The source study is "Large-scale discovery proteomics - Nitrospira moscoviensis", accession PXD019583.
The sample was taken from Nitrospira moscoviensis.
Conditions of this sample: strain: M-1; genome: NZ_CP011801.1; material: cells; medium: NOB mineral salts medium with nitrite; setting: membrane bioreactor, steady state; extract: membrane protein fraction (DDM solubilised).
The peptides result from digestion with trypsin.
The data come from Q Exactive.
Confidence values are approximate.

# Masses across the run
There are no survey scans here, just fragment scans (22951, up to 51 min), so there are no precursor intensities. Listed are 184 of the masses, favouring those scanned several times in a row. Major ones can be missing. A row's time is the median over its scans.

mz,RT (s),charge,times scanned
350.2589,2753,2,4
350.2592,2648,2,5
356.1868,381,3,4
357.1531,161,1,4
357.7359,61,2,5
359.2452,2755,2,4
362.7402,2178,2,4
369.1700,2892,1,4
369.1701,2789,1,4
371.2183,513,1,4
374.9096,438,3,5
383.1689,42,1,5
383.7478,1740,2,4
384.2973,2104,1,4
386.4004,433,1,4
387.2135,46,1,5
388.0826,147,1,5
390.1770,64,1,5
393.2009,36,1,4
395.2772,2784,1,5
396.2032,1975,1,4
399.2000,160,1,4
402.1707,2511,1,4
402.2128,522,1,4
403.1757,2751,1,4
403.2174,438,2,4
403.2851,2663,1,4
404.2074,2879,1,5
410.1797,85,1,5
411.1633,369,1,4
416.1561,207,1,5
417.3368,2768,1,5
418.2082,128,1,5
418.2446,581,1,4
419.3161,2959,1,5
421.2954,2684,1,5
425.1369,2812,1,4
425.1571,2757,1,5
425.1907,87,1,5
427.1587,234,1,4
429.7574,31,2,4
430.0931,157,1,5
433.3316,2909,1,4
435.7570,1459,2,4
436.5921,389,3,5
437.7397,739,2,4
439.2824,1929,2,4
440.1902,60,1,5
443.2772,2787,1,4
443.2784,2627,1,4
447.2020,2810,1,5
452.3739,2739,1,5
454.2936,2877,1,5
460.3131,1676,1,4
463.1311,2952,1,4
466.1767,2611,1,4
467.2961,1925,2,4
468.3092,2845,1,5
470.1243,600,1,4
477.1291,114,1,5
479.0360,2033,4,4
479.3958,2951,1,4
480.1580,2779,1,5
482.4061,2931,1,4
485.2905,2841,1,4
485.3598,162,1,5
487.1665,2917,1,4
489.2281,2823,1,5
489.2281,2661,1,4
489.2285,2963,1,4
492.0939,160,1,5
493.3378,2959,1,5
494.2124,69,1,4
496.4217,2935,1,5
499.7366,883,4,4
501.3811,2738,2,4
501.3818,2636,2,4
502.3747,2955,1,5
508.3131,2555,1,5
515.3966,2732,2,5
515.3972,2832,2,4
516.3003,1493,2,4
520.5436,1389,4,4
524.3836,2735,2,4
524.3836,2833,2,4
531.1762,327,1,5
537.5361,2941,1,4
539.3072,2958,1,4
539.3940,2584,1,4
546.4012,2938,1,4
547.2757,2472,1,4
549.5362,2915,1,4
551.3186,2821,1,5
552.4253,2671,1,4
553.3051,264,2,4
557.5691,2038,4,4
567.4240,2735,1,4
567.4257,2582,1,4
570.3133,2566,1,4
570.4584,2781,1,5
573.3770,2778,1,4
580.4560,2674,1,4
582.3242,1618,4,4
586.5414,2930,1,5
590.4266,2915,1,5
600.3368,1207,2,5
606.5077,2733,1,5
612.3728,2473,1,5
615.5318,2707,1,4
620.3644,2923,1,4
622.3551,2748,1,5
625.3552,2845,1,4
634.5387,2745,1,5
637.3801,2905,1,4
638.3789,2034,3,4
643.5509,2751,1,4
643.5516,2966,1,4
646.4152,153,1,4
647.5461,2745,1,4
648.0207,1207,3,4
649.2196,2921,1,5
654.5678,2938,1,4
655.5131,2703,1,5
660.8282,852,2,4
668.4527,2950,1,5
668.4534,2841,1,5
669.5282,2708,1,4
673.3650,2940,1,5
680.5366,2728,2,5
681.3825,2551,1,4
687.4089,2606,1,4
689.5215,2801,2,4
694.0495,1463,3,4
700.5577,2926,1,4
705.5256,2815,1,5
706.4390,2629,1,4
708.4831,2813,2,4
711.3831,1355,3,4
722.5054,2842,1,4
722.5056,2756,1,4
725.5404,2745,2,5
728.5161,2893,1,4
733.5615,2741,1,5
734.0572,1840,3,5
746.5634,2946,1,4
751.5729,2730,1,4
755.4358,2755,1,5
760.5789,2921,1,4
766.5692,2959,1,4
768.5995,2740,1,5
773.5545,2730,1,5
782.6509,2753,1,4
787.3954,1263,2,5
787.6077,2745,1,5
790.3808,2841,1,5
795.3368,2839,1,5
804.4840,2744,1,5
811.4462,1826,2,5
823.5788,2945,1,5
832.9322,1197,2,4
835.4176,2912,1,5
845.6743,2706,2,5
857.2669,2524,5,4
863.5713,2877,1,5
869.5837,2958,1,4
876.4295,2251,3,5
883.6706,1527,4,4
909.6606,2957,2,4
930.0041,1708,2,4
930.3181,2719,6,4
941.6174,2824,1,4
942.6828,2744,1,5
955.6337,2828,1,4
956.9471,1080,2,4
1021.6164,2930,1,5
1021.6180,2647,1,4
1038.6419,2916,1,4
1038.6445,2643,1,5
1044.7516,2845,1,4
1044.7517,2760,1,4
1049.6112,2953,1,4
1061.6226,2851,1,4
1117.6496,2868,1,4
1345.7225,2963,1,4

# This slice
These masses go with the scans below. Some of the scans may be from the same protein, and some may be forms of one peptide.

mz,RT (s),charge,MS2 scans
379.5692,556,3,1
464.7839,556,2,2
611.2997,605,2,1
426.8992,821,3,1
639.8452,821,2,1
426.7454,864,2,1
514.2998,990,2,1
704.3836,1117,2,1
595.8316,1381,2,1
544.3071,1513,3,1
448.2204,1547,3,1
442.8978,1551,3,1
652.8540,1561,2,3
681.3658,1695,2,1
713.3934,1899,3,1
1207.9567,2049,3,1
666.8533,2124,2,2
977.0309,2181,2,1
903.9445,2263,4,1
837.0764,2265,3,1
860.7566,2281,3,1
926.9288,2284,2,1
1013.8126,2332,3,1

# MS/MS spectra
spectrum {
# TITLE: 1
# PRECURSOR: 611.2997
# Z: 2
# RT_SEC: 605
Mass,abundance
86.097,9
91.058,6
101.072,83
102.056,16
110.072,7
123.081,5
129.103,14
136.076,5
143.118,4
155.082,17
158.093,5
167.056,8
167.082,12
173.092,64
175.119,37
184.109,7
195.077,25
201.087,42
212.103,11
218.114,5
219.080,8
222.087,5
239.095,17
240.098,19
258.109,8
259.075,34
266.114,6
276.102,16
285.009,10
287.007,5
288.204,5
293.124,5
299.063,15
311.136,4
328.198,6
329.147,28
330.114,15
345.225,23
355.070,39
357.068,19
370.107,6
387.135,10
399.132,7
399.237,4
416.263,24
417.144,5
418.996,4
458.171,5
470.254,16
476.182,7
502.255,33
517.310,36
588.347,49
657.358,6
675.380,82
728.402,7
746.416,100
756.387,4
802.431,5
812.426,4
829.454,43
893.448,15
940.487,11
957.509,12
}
Fragment assignments:
y1 175.119
y2 288.204
y3 345.225
y4 416.263
y5 517.310
y6 588.347
y7 675.380
y8 746.416
y9 893.448
b2 201.087
b3 329.147
b4 476.182
y1-NH3 158.093
y3-NH3 328.198
y4-NH3 399.237
y8-H2O 728.402
y9-CH4SO 829.454
y10-CH4SO 957.509
y10-H2O²⁺ 502.255
b3-H2O 311.136
b4-H2O 458.171
a2 173.092
int. M[+15.9949]A 219.080
int. EQ-H2O 240.098
int. EQ 258.109
int. QM[+15.9949] 276.102
Imm-L/I 86.097
Imm-Q 101.072
Imm-E 102.056
Match: AEQM[+15.9949]ASATAGLR (prob. 99%)

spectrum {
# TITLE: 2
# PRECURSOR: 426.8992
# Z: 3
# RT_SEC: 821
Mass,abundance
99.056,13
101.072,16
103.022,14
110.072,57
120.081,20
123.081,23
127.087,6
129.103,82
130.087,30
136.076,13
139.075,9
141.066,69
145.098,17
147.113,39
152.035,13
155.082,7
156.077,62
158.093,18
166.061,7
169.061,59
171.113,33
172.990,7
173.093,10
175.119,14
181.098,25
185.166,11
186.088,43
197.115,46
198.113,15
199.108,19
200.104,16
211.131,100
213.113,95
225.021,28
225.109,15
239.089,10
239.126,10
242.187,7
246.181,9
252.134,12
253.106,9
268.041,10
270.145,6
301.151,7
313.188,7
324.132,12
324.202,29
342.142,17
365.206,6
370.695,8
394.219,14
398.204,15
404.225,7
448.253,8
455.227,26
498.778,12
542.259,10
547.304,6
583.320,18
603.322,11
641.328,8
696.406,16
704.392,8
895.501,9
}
Fragment assignments:
y1 156.077
y3 342.142
y5 583.320
y6 696.406
y8 895.501
y8²⁺ 448.253
y9²⁺ 498.778
y10²⁺ 547.304
y10³⁺ 365.206
b2 186.088
b5 455.227
y3-H2O 324.132
b2-NH3 169.061
b8-NH3²⁺ 404.225
a2 158.093
int. PTA-H2O 252.134
int. PTA 270.145
int. TAQ 301.151
int. AQL 313.188
int. PTAQ 398.204
Imm-Q 101.072
Imm-H 110.072
Match: ANPTAQLKIEGH (prob. 99%)

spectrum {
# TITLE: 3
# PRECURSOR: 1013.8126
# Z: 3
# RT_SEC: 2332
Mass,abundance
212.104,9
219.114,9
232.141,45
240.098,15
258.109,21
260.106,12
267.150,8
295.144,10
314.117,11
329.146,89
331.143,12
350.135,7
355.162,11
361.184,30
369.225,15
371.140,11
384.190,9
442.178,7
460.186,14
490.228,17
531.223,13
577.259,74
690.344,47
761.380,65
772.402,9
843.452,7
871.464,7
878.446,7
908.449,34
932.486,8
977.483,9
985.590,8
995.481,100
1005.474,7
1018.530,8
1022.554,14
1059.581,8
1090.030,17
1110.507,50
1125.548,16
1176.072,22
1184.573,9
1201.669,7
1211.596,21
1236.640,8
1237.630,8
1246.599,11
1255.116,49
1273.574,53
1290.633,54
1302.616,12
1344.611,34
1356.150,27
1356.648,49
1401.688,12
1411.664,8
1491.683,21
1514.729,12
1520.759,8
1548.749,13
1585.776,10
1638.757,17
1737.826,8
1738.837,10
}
Fragment assignments:
y2 232.141
y3 361.184
y4 490.228
y5 577.259
y6 690.344
y7 761.380
y8 908.449
y9 995.481
y10 1110.507
y11 1273.574
y12 1344.611
y13 1491.683
y14 1638.757
y15 1737.826
y19²⁺ 1090.030
y20²⁺ 1125.548
y21²⁺ 1176.072
y22²⁺ 1211.596
y23²⁺ 1255.116
y24²⁺ 1290.633
y25²⁺ 1356.150
b3 329.146
b4 460.186
b5 531.223
b13 1302.616
b14 1401.688
b15 1548.749
y9-H2O 977.483
y23-NH3²⁺ 1246.599
y26-NH3²⁺ 1411.664
b4-H2O 442.178
a15 1520.759
int. FA 219.114
int. EQ-H2O 240.098
int. EQ 258.109
int. QM 260.106
int. FF-CO 267.150
int. FF 295.144
int. QMA 331.143
int. AYD 350.135
y25²⁺ isotope 1356.648
y15 isotope 1738.837
Match: AEQMASATAGLRDVFFAYDSFAISEEGR (prob. 99%)

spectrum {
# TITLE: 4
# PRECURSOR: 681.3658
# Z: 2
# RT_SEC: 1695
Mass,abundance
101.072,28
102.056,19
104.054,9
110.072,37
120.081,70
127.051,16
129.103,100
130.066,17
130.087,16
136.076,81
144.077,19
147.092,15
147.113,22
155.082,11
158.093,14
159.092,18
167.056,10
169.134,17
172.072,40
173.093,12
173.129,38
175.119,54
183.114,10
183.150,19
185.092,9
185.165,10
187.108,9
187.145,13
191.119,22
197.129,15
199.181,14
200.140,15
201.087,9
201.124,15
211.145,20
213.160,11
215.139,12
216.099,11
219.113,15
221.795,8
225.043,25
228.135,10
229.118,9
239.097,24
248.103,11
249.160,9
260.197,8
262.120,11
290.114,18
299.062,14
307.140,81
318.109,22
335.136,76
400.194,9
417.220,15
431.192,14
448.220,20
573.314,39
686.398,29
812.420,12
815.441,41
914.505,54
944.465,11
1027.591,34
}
Fragment assignments:
y1 175.119
y4 417.220
y6 573.314
y7 686.398
y8 815.441
y9 914.505
y10 1027.591
b1 172.072
b2 335.136
b3 448.220
y1-NH3 158.093
y4-NH3 400.194
b2-NH3 318.109
b3-NH3 431.192
a1 144.077
a2 307.140
int. LV-CO 185.165
int. VE-CO 201.124
int. LV 213.160
int. VGA 228.135
int. VE 229.118
Imm-E 102.056
Imm-Y 136.076
Match: [+57.0215]-NYLVELGVGANR (prob. 85%)

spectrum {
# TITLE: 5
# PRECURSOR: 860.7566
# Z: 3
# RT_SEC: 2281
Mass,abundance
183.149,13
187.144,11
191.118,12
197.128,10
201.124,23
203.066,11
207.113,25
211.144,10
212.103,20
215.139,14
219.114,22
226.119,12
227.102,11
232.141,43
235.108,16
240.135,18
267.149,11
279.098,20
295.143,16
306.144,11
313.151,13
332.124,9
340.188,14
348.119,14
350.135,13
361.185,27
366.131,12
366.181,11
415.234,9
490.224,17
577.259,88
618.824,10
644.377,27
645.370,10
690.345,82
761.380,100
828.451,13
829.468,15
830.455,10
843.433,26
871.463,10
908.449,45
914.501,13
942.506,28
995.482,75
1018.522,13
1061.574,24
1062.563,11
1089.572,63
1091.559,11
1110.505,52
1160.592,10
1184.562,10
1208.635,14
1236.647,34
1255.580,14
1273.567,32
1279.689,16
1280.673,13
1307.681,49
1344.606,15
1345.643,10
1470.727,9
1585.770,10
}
Against scan 3, this peptide measures about 459.17 Da lighter. Shared peaks include that scan's y5, y6, y7, y8, y9, y10, y11 and y12. Shifted by that mass: scan 3's b13 to 843.433 (b9 here), b14 to 942.506 (b10 here), b15 to 1089.572 (b11 here).
Fragment assignments:
y2 232.141
y3 361.185
y4 490.224
y5 577.259
y6 690.345
y7 761.380
y8 908.449
y9 995.482
y10 1110.505
y11 1273.567
y12 1344.606
b9 843.433
b10 942.506
b11 1089.572
b12 1236.647
b12²⁺ 618.824
b13 1307.681
b14 1470.727
b15 1585.770
b3-H2O 212.103
b4-H2O 313.151
a11 1061.574
a13 1279.689
int. FA-CO 191.118
int. IS 201.124
int. DS 203.066
int. AY-CO 207.113
int. FA 219.114
int. AY 235.108
int. FF-CO 267.149
int. YD 279.098
int. FF 295.143
int. SFA 306.144
int. YDS-H2O 348.119
int. AYD 350.135
int. YDS 366.131
int. FFA 366.181
Match: ASATAGLRDVFFAYDSFAISEEGR (prob. 99%)

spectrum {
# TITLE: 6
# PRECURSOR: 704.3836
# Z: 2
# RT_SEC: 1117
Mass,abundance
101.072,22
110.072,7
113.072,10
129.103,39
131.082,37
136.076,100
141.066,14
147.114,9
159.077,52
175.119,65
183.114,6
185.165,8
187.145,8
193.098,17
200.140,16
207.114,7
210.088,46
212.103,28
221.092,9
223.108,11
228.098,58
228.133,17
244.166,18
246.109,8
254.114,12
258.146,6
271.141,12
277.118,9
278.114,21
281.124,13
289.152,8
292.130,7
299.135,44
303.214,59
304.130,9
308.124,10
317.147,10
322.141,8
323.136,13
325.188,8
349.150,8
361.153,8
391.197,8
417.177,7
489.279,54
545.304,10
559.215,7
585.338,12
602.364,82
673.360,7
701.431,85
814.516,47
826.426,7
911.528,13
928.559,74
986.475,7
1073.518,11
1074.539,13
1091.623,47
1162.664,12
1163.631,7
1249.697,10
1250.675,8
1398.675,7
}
Fragment assignments:
y1 175.119
y2 303.214
y4 489.279
y5 602.364
y6 701.431
y7 814.516
y8 928.559
y9 1091.623
y10 1162.664
y11 1249.697
b2 159.077
b3 246.109
b4 317.147
y5-NH3 585.338
y8-NH3 911.528
b2-H2O 141.066
b3-H2O 228.098
b4-H2O 299.135
a2 131.082
a4 289.152
int. NL-CO 200.140
int. NL 228.133
int. EK 258.146
int. YN 278.114
int. SAY-H2O 304.130
int. SAY 322.141
int. AYN 349.150
int. YNL 391.197
Imm-Y 136.076
Match: GTSAYNLVLGEKR (prob. 99%)

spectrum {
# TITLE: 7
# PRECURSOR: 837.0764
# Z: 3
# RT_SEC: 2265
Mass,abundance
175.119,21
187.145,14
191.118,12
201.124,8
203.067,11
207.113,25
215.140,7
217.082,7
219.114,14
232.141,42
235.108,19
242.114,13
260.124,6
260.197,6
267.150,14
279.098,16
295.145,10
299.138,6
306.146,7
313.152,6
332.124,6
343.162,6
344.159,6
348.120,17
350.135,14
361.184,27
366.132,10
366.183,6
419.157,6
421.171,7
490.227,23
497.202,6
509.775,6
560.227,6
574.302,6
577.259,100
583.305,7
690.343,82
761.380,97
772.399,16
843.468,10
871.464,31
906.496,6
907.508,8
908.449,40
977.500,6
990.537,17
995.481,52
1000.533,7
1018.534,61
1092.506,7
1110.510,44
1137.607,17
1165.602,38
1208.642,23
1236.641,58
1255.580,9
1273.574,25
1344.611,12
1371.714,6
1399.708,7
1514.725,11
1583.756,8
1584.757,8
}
Relative to scan 5, this peptide measures about 71.04 Da lighter. Shared peaks include scan 5's y5, y6, y7, y8, y9, y10, y11 and y12. Shifted by that mass, divided by the ion's charge: scan 5's b9 to 772.399 (b8 here), b10 to 871.464 (b9 here), b11 to 1018.534 (b10 here), b12 to 1165.602 (b11 here), b12²⁺ to 583.305 (b11²⁺ here).
Fragment assignments:
y1 175.119
y2 232.141
y3 361.184
y4 490.227
y5 577.259
y6 690.343
y7 761.380
y8 908.449
y9 995.481
y10 1110.510
y11 1273.574
y12 1344.611
b3 260.124
b8 772.399
b9 871.464
b10 1018.534
b10²⁺ 509.775
b11 1165.602
b11²⁺ 583.305
b12 1236.641
b13 1399.708
b14 1514.725
y3-NH3 344.159
y5-NH3 560.227
y10-H2O 1092.506
b3-H2O 242.114
b4-H2O 313.152
b10-H2O 1000.533
b11-H2O²⁺ 574.302
b15-H2O 1583.756
a9 843.468
a10 990.537
a11 1137.607
a12 1208.642
a13 1371.714
int. FA-CO 191.118
int. IS 201.124
int. DS 203.067
int. AY-CO 207.113
int. SE 217.082
int. FA 219.114
int. AY 235.108
int. FF-CO 267.150
int. YD 279.098
int. FF 295.145
int. SFA 306.146
int. YDS-H2O 348.120
int. AYD 350.135
int. YDS 366.132
int. FFA 366.183
int. DSFA 421.171
int. FAYD 497.202
b15-H2O isotope 1584.757
Match: SATAGLRDVFFAYDSFAISEEGR (prob. 99%)

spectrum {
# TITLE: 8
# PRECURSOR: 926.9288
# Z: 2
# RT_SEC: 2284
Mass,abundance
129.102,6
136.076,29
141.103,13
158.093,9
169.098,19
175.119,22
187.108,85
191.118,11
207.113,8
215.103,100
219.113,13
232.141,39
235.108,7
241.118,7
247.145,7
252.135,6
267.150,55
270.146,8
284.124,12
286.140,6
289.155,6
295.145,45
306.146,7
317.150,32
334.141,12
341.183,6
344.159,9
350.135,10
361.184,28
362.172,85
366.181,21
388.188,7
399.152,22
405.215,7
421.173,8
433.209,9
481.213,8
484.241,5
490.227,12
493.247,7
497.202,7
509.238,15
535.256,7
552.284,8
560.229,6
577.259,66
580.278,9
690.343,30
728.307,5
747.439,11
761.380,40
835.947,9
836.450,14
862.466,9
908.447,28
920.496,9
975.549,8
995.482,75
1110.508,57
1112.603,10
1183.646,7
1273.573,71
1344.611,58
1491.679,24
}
Against scan 7, this peptide measures about 656.36 Da lighter. Recurring here: scan 7's y5, y6, y7, y8, y9, y10, y11 and y12. Shifted by that mass: that scan's b9 to 215.103 (b2 here), b10 to 362.172 (b3 here), b11 to 509.238 (b4 here), b12 to 580.278 (b5 here).
Fragment assignments:
y1 175.119
y2 232.141
y3 361.184
y4 490.227
y5 577.259
y6 690.343
y7 761.380
y8 908.447
y9 995.482
y10 1110.508
y11 1273.573
y12 1344.611
y13 1491.679
b2 215.103
b3 362.172
b4 509.238
b5 580.278
y1-NH3 158.093
y5-NH3 560.229
b3-H2O 344.159
a2 187.108
a5 552.284
int. FA-CO 191.118
int. AY-CO 207.113
int. FA 219.113
int. AY 235.108
int. VF 247.145
int. FF-CO 267.150
int. FF 295.145
int. SFA 306.146
int. AYD 350.135
int. FFA 366.181
int. DSFA 421.173
int. FAYD 497.202
Imm-Y 136.076
Match: DVFFAYDSFAISEEGR (prob. 99%)

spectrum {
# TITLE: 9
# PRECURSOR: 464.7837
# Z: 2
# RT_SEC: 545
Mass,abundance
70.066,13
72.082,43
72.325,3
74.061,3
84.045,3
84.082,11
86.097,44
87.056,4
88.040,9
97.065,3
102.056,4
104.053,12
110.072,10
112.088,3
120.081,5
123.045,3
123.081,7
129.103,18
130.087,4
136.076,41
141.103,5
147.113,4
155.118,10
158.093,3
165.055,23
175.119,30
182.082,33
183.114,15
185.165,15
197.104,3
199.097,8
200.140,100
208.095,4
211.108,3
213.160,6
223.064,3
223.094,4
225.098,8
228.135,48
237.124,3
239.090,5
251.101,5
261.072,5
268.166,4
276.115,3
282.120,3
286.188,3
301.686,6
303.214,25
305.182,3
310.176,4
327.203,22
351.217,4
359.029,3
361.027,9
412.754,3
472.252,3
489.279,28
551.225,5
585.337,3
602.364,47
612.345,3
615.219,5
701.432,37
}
Relative to scan 6, the neutral mass is about 479.20 Da lighter. Recurring here: scan 6's y1, y2, y4, y5 and y6.
Fragment assignments:
y1 175.119
y2 303.214
y4 489.279
y5 602.364
y5²⁺ 301.686
y6 701.432
y6²⁺ 351.217
b2 228.135
b3 327.203
y1-NH3 158.093
y2-NH3 286.188
y4-NH3 472.252
y5-NH3 585.337
b2-NH3 211.108
b3-NH3 310.176
a1 87.056
a2 200.140
int. LV-CO 185.165
int. LV 213.160
Imm-V 72.082
Imm-E-H2O 84.045
Imm-K-NH3 84.082
Imm-L/I 86.097
Imm-E 102.056
Imm-R-NH3 112.088
Match: NLVLGEKR (prob. 98%)

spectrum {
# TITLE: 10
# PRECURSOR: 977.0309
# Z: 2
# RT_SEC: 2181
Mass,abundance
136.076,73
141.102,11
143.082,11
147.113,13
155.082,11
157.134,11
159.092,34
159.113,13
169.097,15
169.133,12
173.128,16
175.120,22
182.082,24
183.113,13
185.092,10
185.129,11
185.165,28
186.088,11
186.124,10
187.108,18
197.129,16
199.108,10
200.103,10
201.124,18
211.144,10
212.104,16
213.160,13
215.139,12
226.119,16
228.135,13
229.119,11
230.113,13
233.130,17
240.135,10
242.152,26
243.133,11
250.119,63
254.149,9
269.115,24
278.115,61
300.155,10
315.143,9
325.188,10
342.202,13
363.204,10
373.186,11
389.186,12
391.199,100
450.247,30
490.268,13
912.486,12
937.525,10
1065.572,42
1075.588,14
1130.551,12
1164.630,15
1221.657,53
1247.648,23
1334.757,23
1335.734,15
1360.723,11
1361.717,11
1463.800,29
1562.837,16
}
Fragment assignments:
y1 182.082
y2 269.115
y8 937.525
y10 1065.572
y11 1164.630
y12 1221.657
y13 1334.757
y14 1463.800
y15 1562.837
b2 278.115
b3 391.199
b4 490.268
b3-H2O 373.186
a2 250.119
a3 363.204
int. SV-CO 159.113
int. SV-H2O 169.097
int. LS-CO 173.128
int. LS-H2O 183.113
int. LV-CO 185.165
int. AN 186.088
int. SV 187.108
int. LS 201.124
int. LV 213.160
int. EL-CO 215.139
int. VGA 228.135
int. VE 229.119
int. EL 243.133
int. ELG 300.155
int. LVE 342.202
Imm-Y 136.076
Match: NYLVELGVGANRLSVVSY (prob. 99%)

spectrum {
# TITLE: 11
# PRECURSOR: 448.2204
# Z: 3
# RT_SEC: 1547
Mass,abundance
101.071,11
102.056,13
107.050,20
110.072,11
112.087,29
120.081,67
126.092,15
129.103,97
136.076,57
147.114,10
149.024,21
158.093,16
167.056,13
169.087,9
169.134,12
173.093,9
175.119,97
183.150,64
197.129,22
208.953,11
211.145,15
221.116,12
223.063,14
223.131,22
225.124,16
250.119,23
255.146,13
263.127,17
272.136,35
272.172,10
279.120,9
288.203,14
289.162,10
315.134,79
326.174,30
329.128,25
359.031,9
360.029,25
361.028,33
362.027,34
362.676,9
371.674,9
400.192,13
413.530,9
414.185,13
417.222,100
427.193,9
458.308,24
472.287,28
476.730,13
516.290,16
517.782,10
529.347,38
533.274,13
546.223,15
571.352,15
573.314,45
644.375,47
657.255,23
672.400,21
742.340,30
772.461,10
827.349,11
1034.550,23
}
Relative to scan 4, the neutral mass is about 19.08 Da lighter. Shared peaks include that scan's y1, y4 and y6.
Fragment assignments:
y1 175.119
y2 289.162
y4 417.222
y5 516.290
y6 573.314
y8²⁺ 427.193
y9²⁺ 476.730
y10²⁺ 533.274
b5 657.255
y1-NH3 158.093
y2-NH3 272.136
y4-NH3 400.192
a2 250.119
Imm-R-NH3 112.087
Imm-Y 136.076
Match: NYLVELGVGANR, carrying a calcium ion in place of two protons (+37.947 Da) at an undetermined site (prob. 90%)

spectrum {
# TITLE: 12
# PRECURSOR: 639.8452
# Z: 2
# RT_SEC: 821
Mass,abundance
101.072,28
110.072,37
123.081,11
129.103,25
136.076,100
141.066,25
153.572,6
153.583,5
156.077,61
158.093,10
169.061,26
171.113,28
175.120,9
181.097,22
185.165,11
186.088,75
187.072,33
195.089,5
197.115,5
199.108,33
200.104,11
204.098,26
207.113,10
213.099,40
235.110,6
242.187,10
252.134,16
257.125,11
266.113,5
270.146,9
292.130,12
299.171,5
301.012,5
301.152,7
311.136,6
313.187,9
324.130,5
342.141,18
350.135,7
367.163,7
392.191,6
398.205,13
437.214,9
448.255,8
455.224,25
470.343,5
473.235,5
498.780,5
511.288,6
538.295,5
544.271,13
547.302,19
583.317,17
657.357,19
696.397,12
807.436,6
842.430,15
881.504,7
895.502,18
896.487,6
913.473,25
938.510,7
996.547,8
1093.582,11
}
The same neutral mass as scan 2, in a different charge state and at about the same time. Shared peaks include that scan's y1, y3, y5, y6, y8, y8²⁺, y9²⁺ and y10²⁺.
Fragment assignments:
y1 156.077
y2 213.099
y3 342.141
y5 583.317
y6 696.397
y8 895.502
y8²⁺ 448.255
y9 996.547
y9²⁺ 498.780
y10 1093.582
y10²⁺ 547.302
b2 186.088
b5 455.224
y2-H2O 195.089
y3-H2O 324.130
y10-H2O²⁺ 538.295
b2-NH3 169.061
b3-NH3 266.113
b4-NH3 367.163
b5-H2O 437.214
b8-NH3 807.436
a2 158.093
int. PT-CO 171.113
int. PT-H2O 181.097
int. EG 187.072
int. PT 199.108
int. AQ 200.104
int. LK 242.187
int. PTA-H2O 252.134
int. PTA 270.146
int. TAQ 301.152
int. AQL 313.187
int. PTAQ 398.205
int. PTAQL 511.288
Imm-Q 101.072
Imm-H 110.072
Match: ANPTAQLKIEGH (prob. 99%)

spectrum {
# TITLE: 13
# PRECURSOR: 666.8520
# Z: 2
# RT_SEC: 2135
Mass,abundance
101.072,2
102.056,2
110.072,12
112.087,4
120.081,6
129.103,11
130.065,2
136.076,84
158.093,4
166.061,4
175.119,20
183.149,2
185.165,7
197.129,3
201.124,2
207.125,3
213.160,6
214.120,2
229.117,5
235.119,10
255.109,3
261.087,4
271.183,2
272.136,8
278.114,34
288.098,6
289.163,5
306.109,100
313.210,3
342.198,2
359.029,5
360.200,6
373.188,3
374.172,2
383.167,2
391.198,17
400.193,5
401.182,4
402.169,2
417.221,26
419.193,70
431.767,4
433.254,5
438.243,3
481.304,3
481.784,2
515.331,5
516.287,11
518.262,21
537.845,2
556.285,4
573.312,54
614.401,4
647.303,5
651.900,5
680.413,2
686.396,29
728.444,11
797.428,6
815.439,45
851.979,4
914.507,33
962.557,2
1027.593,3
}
Against scan 11, this peptide measures about 9.95 Da lighter. Shared peaks include that scan's y1, y2, y4, y5 and y6. Moved by the same mass: that scan's b5 to 647.303.
Fragment assignments:
y1 175.119
y2 289.163
y3 360.200
y4 417.221
y5 516.287
y6 573.312
y7 686.396
y8 815.439
y9 914.507
y10 1027.593
b2 306.109
b3 419.193
b4 518.262
b5 647.303
y1-NH3 158.093
y2-NH3 272.136
y4-NH3 400.193
y6-NH3 556.285
y8-H2O 797.428
b2-H2O 288.098
b3-H2O 401.182
b3-NH3 402.169
a2 278.114
a3 391.198
int. LV-CO 185.165
int. VE-CO 201.124
int. LV 213.160
int. GVG 214.120
int. VE 229.117
Imm-E 102.056
Imm-R-NH3 112.087
Imm-Y 136.076
Match: [+27.9949]-NYLVELGVGANR (prob. 85%)

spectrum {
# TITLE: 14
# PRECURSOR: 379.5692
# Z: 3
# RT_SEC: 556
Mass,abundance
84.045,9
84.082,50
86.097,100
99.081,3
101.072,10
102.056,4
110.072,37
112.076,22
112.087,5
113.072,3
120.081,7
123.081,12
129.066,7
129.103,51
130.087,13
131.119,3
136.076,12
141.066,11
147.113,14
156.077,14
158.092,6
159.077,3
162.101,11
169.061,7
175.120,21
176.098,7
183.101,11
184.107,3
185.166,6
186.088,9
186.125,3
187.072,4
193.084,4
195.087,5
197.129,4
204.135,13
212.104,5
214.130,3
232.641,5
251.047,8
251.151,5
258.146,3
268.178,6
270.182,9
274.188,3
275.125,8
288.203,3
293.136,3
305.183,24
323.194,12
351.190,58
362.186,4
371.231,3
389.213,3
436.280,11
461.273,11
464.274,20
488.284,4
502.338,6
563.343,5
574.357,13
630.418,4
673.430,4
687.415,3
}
Fragment assignments:
y1 147.113
y2 204.135
y3 305.183
y4 461.273
y5 574.357
y6 673.430
b2 214.130
b3 351.190
b3²⁺ 176.098
b4 464.274
b4²⁺ 232.641
b5 563.343
y1-H2O 129.103
y1-NH3 130.087
y2-H2O 186.125
a3 323.194
a4 436.280
int. TG-H2O 141.066
int. TG 159.077
int. GH 195.087
int. HL 251.151
int. K[+27.9949]T 258.146
int. LK[+27.9949] 270.182
int. LK[+27.9949]T 371.231
Imm-K-NH3 84.082
Imm-L/I 86.097
Imm-H 110.072
Imm-R-NH3 112.087
Match: RGHLVLK[+27.9949]TGK (prob. 90%)

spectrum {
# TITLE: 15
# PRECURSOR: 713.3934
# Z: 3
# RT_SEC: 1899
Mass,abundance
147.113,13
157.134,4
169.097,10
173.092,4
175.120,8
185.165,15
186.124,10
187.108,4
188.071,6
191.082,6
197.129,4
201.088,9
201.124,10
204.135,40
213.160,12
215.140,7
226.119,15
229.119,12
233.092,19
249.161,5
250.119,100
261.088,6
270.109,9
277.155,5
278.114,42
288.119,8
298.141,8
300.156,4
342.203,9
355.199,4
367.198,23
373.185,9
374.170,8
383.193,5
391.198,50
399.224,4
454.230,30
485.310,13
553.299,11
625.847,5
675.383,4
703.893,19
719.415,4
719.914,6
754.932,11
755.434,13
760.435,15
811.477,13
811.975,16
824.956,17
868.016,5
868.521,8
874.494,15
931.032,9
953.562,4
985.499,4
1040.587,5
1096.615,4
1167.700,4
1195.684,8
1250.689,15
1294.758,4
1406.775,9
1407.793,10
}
Relative to scan 10, the neutral mass is about 185.11 Da heavier. The peaks in common include scan 10's b2 and b3. Moved by the same mass: scan 10's y1 to 367.198 (y3 here), y2 to 454.230 (y4 here), y10 to 1250.689 (y12 here), y12 to 1406.775 (y14 here).
Fragment assignments:
y1 147.113
y2 204.135
y3 367.198
y4 454.230
y5 553.299
y5²⁺ 277.155
y12 1250.689
y12²⁺ 625.847
y13²⁺ 675.383
y14 1406.775
y14²⁺ 703.893
y15²⁺ 760.435
y16²⁺ 824.956
y17²⁺ 874.494
y18²⁺ 931.032
b2 278.114
b3 391.198
y2-H2O 186.124
y2-NH3 187.108
b2-NH3 261.088
b3-H2O 373.185
b3-NH3 374.170
a2 250.119
int. LV-CO 185.165
int. LS 201.124
int. LV 213.160
int. VE 229.119
int. ELG 300.156
int. LVE 342.203
int. VELG 399.224
Match: NYLVELGVGANRLSVVSYGK (prob. 99%)

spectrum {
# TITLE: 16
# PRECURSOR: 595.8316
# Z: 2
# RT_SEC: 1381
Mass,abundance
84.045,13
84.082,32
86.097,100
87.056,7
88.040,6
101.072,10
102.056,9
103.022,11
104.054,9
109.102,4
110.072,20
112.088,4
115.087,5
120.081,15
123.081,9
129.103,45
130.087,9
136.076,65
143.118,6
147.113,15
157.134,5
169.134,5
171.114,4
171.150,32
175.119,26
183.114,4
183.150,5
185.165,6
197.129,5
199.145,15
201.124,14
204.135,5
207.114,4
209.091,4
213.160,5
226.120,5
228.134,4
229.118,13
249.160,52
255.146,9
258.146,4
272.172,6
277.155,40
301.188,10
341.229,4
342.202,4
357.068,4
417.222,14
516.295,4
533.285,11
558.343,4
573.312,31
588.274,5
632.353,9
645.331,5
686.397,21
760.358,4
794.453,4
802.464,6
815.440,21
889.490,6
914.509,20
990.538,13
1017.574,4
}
Against scan 13, the neutral mass is about 142.04 Da lighter. Shared peaks include scan 13's y1, y4, y5, y6, y7, y8 and y9. Shifted by that mass: that scan's b3 to 277.155 (b2 here).
Fragment assignments:
y1 175.119
y4 417.222
y5 516.295
y6 573.312
y7 686.397
y8 815.440
y9 914.509
b2 277.155
a2 249.160
int. LG-CO 143.118
int. LG 171.114
int. LV-CO 185.165
int. VE-CO 201.124
int. LV 213.160
int. VGA 228.134
int. VE 229.118
int. LVE 342.202
Imm-E-H2O 84.045
Imm-L/I 86.097
Imm-N 87.056
Imm-E 102.056
Imm-R-NH3 112.088
Imm-Y 136.076
Match: YLVELGVGANR (prob. 99%)

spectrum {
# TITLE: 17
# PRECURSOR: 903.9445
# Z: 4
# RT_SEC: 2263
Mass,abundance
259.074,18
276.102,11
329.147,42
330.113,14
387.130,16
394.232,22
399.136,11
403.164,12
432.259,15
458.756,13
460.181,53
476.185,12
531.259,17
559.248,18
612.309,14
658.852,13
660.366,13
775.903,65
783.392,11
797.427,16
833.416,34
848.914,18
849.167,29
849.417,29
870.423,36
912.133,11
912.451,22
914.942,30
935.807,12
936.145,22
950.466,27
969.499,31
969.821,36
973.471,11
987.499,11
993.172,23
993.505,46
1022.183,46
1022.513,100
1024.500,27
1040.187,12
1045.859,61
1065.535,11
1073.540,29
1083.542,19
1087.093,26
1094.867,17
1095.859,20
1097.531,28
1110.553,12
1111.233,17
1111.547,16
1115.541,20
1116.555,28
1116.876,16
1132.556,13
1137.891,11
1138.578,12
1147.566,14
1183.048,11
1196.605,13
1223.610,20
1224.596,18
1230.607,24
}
Fragment assignments:
y7²⁺ 394.232
y8²⁺ 458.756
y10 1132.556
y12²⁺ 658.852
y14²⁺ 775.903
y15²⁺ 833.416
y16²⁺ 914.942
y17²⁺ 950.466
y19²⁺ 1097.531
y24³⁺ 912.133
y25³⁺ 935.807
y26³⁺ 969.499
y27³⁺ 993.172
y28³⁺ 1022.183
y29³⁺ 1045.859
y30³⁺ 1094.867
b3 329.147
b4 476.185
b18²⁺ 973.471
y10-NH3 1115.541
y25³⁺ isotope 936.145
y27³⁺ isotope 993.505
y28³⁺ isotope 1022.513
Match: AEQM[+15.9949]ASATAGLRDVFFAYDSFAISEEGRQALSR picked at isotope +2 (prob. 99%)

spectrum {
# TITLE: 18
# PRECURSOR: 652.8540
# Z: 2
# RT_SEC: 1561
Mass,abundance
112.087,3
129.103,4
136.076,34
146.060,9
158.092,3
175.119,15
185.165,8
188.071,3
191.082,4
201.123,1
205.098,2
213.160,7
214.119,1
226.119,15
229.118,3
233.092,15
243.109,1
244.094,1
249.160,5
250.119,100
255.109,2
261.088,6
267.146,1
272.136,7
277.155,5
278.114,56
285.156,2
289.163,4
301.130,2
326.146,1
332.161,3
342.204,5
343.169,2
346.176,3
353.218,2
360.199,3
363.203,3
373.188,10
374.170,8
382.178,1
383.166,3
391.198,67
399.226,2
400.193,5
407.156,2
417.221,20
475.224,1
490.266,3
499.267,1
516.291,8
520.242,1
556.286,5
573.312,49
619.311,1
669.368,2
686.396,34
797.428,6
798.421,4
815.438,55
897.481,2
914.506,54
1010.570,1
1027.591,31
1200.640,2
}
Relative to scan 13, this peptide measures about 28.00 Da lighter. Shared peaks include scan 13's y3, y4, y5, y6, y7, y8, y9 and y10. Shifted by that mass: that scan's b2 to 278.114, b3 to 391.198, b4 to 490.266, b5 to 619.311.
Fragment assignments:
y1 175.119
y2 289.163
y3 360.199
y4 417.221
y5 516.291
y6 573.312
y7 686.396
y8 815.438
y9 914.506
y10 1027.591
b2 278.114
b3 391.198
b4 490.266
b5 619.311
y1-NH3 158.092
y2-NH3 272.136
y3-NH3 343.169
y4-NH3 400.193
y5-NH3 499.267
y6-NH3 556.286
y7-NH3 669.368
y8-H2O 797.428
y9-NH3 897.481
y10-NH3 1010.570
b2-NH3 261.088
b3-H2O 373.188
b3-NH3 374.170
a2 250.119
a3 363.203
int. LV-CO 185.165
int. VE-CO 201.123
int. LV 213.160
int. GVG 214.119
int. VE 229.118
int. GAN 243.109
int. YL-CO 249.160
int. YL 277.155
int. GVGA 285.156
int. LVE 342.204
int. VELG 399.226
Imm-R-NH3 112.087
Imm-Y 136.076
Match: NYLVELGVGANR (prob. 99%)

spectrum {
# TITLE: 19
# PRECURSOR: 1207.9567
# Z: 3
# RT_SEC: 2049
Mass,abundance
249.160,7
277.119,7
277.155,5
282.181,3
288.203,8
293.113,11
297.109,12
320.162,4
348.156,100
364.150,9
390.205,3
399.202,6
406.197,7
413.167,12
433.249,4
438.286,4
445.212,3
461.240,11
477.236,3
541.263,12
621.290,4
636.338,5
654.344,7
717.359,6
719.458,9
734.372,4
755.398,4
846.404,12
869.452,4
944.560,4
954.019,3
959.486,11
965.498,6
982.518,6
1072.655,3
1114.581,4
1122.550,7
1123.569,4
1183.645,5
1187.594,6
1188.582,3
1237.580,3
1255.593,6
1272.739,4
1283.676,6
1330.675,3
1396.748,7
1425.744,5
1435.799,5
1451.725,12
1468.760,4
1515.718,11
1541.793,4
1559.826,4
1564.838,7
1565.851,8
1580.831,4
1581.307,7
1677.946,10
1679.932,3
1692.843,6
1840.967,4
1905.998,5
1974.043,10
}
Fragment assignments: -
Match: none found

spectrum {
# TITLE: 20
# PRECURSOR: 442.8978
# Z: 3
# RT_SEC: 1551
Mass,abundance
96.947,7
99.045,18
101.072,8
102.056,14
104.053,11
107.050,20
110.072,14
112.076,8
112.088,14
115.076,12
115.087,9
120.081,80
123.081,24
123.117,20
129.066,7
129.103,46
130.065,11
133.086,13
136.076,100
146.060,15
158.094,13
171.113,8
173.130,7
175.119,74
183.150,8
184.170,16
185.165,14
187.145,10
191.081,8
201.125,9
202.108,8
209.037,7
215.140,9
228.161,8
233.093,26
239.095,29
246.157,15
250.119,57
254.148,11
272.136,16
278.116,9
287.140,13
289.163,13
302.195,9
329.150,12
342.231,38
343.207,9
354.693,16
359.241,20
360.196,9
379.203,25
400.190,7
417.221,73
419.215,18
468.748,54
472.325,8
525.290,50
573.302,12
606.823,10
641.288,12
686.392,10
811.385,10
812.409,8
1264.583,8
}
Relative to scan 18, the neutral mass is about 21.98 Da heavier. Shared peaks include scan 18's b2, y1, y2, y3, y4, y6 and y7. Moved by the same mass: scan 18's b5 to 641.288.
Fragment assignments:
y1 175.119
y2 289.163
y3 360.196
y4 417.221
y6 573.302
y7 686.392
y8²⁺ 419.215
y9²⁺ 468.748
y10²⁺ 525.290
y11²⁺ 606.823
b2 278.116
b5 641.288
b7 811.385
y1-NH3 158.094
y2-NH3 272.136
y4-NH3 400.190
a2 250.119
int. GA-CO 101.072
int. GA 129.066
int. LG 171.113
Imm-R-NH3 112.088
Imm-Y 136.076
Match: NYLVELGVGANR, carrying a sodium ion in place of a proton (+21.982 Da) at an undetermined site (prob. 90%)

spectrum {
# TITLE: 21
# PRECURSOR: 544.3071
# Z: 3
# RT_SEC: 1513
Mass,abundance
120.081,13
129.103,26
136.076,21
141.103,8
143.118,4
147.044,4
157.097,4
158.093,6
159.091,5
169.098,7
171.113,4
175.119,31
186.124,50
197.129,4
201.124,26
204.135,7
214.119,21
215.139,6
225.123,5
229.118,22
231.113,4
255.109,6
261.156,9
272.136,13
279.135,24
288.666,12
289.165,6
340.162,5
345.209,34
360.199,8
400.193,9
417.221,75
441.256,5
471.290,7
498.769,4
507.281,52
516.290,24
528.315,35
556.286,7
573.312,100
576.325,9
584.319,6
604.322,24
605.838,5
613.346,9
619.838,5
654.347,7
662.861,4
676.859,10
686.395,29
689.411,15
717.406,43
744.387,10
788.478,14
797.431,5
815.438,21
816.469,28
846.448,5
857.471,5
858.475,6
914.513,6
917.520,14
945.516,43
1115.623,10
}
Against scan 18, this peptide measures about 326.21 Da heavier. Shared peaks include scan 18's y2, y3, y4, y5, y6, y7, y8 and y9. Shifted by that mass: that scan's b2 to 604.322 (b5 here), b3 to 717.406 (b6 here), b4 to 816.469 (b7 here), b5 to 945.516 (b8 here).
Fragment assignments:
y1 175.119
y2 289.165
y3 360.199
y4 417.221
y5 516.290
y6 573.312
y7 686.395
y8 815.438
y9 914.513
b2 171.113
b4 441.256
b5 604.322
b6 717.406
b7 816.469
b8 945.516
b10 1115.623
y1-NH3 158.093
y2-NH3 272.136
y4-NH3 400.193
y6-NH3 556.286
y8-H2O 797.431
a2 143.118
a5 576.325
a6 689.411
a7 788.478
a8 917.520
int. GV-CO 129.103
int. GV 157.097
int. VE-CO 201.124
int. GVG 214.119
int. VE 229.118
Imm-Y 136.076
Match: AVRNYLVELGVGANR (prob. 99%)

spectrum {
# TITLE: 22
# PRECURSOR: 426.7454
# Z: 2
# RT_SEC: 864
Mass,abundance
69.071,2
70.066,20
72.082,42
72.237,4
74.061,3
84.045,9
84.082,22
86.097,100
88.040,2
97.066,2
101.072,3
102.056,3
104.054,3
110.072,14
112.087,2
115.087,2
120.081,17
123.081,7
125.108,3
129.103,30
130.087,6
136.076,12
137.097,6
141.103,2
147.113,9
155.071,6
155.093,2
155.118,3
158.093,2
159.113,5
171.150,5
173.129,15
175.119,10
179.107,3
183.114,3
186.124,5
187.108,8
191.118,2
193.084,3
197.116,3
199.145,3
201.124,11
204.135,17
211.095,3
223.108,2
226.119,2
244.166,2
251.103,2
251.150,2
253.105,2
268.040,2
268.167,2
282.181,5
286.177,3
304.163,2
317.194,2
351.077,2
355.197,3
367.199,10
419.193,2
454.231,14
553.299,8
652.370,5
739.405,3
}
Compared with scan 15, the neutral mass is about 1285.68 Da lighter. Recurring here: scan 15's y1, y2, y3, y4 and y5.
Fragment assignments:
y1 147.113
y2 204.135
y3 367.199
y4 454.231
y5 553.299
y6 652.370
y7 739.405
b2 201.124
y1-H2O 129.103
y1-NH3 130.087
y2-H2O 186.124
y2-NH3 187.108
b2-H2O 183.114
b3-H2O 282.181
a2 173.129
int. VV-CO 171.150
int. VV 199.145
int. SY-CO 223.108
int. SY 251.103
int. SVV-H2O 268.167
int. SVV 286.177
Imm-V 72.082
Imm-K-NH3 84.082
Imm-L/I 86.097
Imm-Y 136.076
Match: LSVVSYGK (prob. 95%); alternatively VTVVSYGK (prob. 5%)
Different peptides fit this precursor.

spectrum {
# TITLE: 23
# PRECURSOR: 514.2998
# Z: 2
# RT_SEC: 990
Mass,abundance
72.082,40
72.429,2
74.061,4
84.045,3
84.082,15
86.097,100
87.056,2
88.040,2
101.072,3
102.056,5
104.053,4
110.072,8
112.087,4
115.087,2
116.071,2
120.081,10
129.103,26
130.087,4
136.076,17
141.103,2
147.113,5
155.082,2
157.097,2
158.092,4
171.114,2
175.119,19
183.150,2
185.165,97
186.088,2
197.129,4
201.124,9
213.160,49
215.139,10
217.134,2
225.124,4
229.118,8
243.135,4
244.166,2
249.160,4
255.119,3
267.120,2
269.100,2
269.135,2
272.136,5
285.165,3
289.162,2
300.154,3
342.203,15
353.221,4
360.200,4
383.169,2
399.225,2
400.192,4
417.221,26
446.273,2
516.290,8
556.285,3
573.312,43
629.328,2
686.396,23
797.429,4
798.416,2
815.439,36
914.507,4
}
Against scan 16, this peptide measures about 163.06 Da lighter. Shared peaks include scan 16's y1, y4, y5, y6, y7, y8 and y9.
Fragment assignments:
y1 175.119
y2 289.162
y3 360.200
y4 417.221
y5 516.290
y6 573.312
y7 686.396
y8 815.439
y9 914.507
b2 213.160
b3 342.203
y1-NH3 158.092
y2-NH3 272.136
y4-NH3 400.192
y6-NH3 556.285
y8-H2O 797.429
y8-NH3 798.416
a2 185.165
int. GV-CO 129.103
int. GV 157.097
int. LG 171.114
int. AN 186.088
int. VE-CO 201.124
int. EL-CO 215.139
int. EL-H2O 225.124
int. VE 229.118
int. EL 243.135
int. ELG 300.154
int. VELG 399.225
Imm-V 72.082
Imm-E-H2O 84.045
Imm-L/I 86.097
Imm-N 87.056
Imm-E 102.056
Imm-R-NH3 112.087
Match: LVELGVGANR (prob. 99%)

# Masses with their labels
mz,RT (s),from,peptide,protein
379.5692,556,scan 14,RGHLVLK[+27.9949]TGK,pal
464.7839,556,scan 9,NLVLGEKR,pal
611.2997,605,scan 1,AEQM[+15.9949]ASATAGLR,pal
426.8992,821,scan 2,ANPTAQLKIEGH,pal
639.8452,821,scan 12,ANPTAQLKIEGH,pal
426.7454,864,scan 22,LSVVSYGK,pal
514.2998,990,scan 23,LVELGVGANR,pal
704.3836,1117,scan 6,GTSAYNLVLGEKR,pal
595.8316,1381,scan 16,YLVELGVGANR,pal
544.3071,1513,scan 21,AVRNYLVELGVGANR,pal
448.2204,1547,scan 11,"NYLVELGVGANR, carrying a calcium ion in place of two protons (+37.947 Da) at an undetermined site",pal
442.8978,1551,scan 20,NYLVELGVGANR + a sodium ion in place of a proton (+21.982 Da) (site open),pal
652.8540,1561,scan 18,NYLVELGVGANR,pal
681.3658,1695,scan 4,[+57.0215]-NYLVELGVGANR,pal
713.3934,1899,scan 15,NYLVELGVGANRLSVVSYGK,pal
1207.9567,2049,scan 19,no label,-
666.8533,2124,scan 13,[+27.9949]-NYLVELGVGANR,pal
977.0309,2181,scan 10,NYLVELGVGANRLSVVSY,pal
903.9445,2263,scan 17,AEQM[+15.9949]ASATAGLRDVFFAYDSFAISEEGRQALSR picked at isotope +2,pal
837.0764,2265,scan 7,SATAGLRDVFFAYDSFAISEEGR,pal
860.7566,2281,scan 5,ASATAGLRDVFFAYDSFAISEEGR,pal
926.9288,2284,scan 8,DVFFAYDSFAISEEGR,pal
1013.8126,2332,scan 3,AEQMASATAGLRDVFFAYDSFAISEEGR,pal

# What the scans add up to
- Scans 1, 2, 3, 4, 5, 6, 7, 8, 9, 10, 11, 12, 13, 14, 15, 16, 17, 18, 20, 21, 22 and 23: 17 peptides of Peptidoglycan-associated protein (pal, A0A0K2GHI3). These scans cover residues 127-159, 166-177, 182-194, 197-219 and 237-246 of its 246 residues.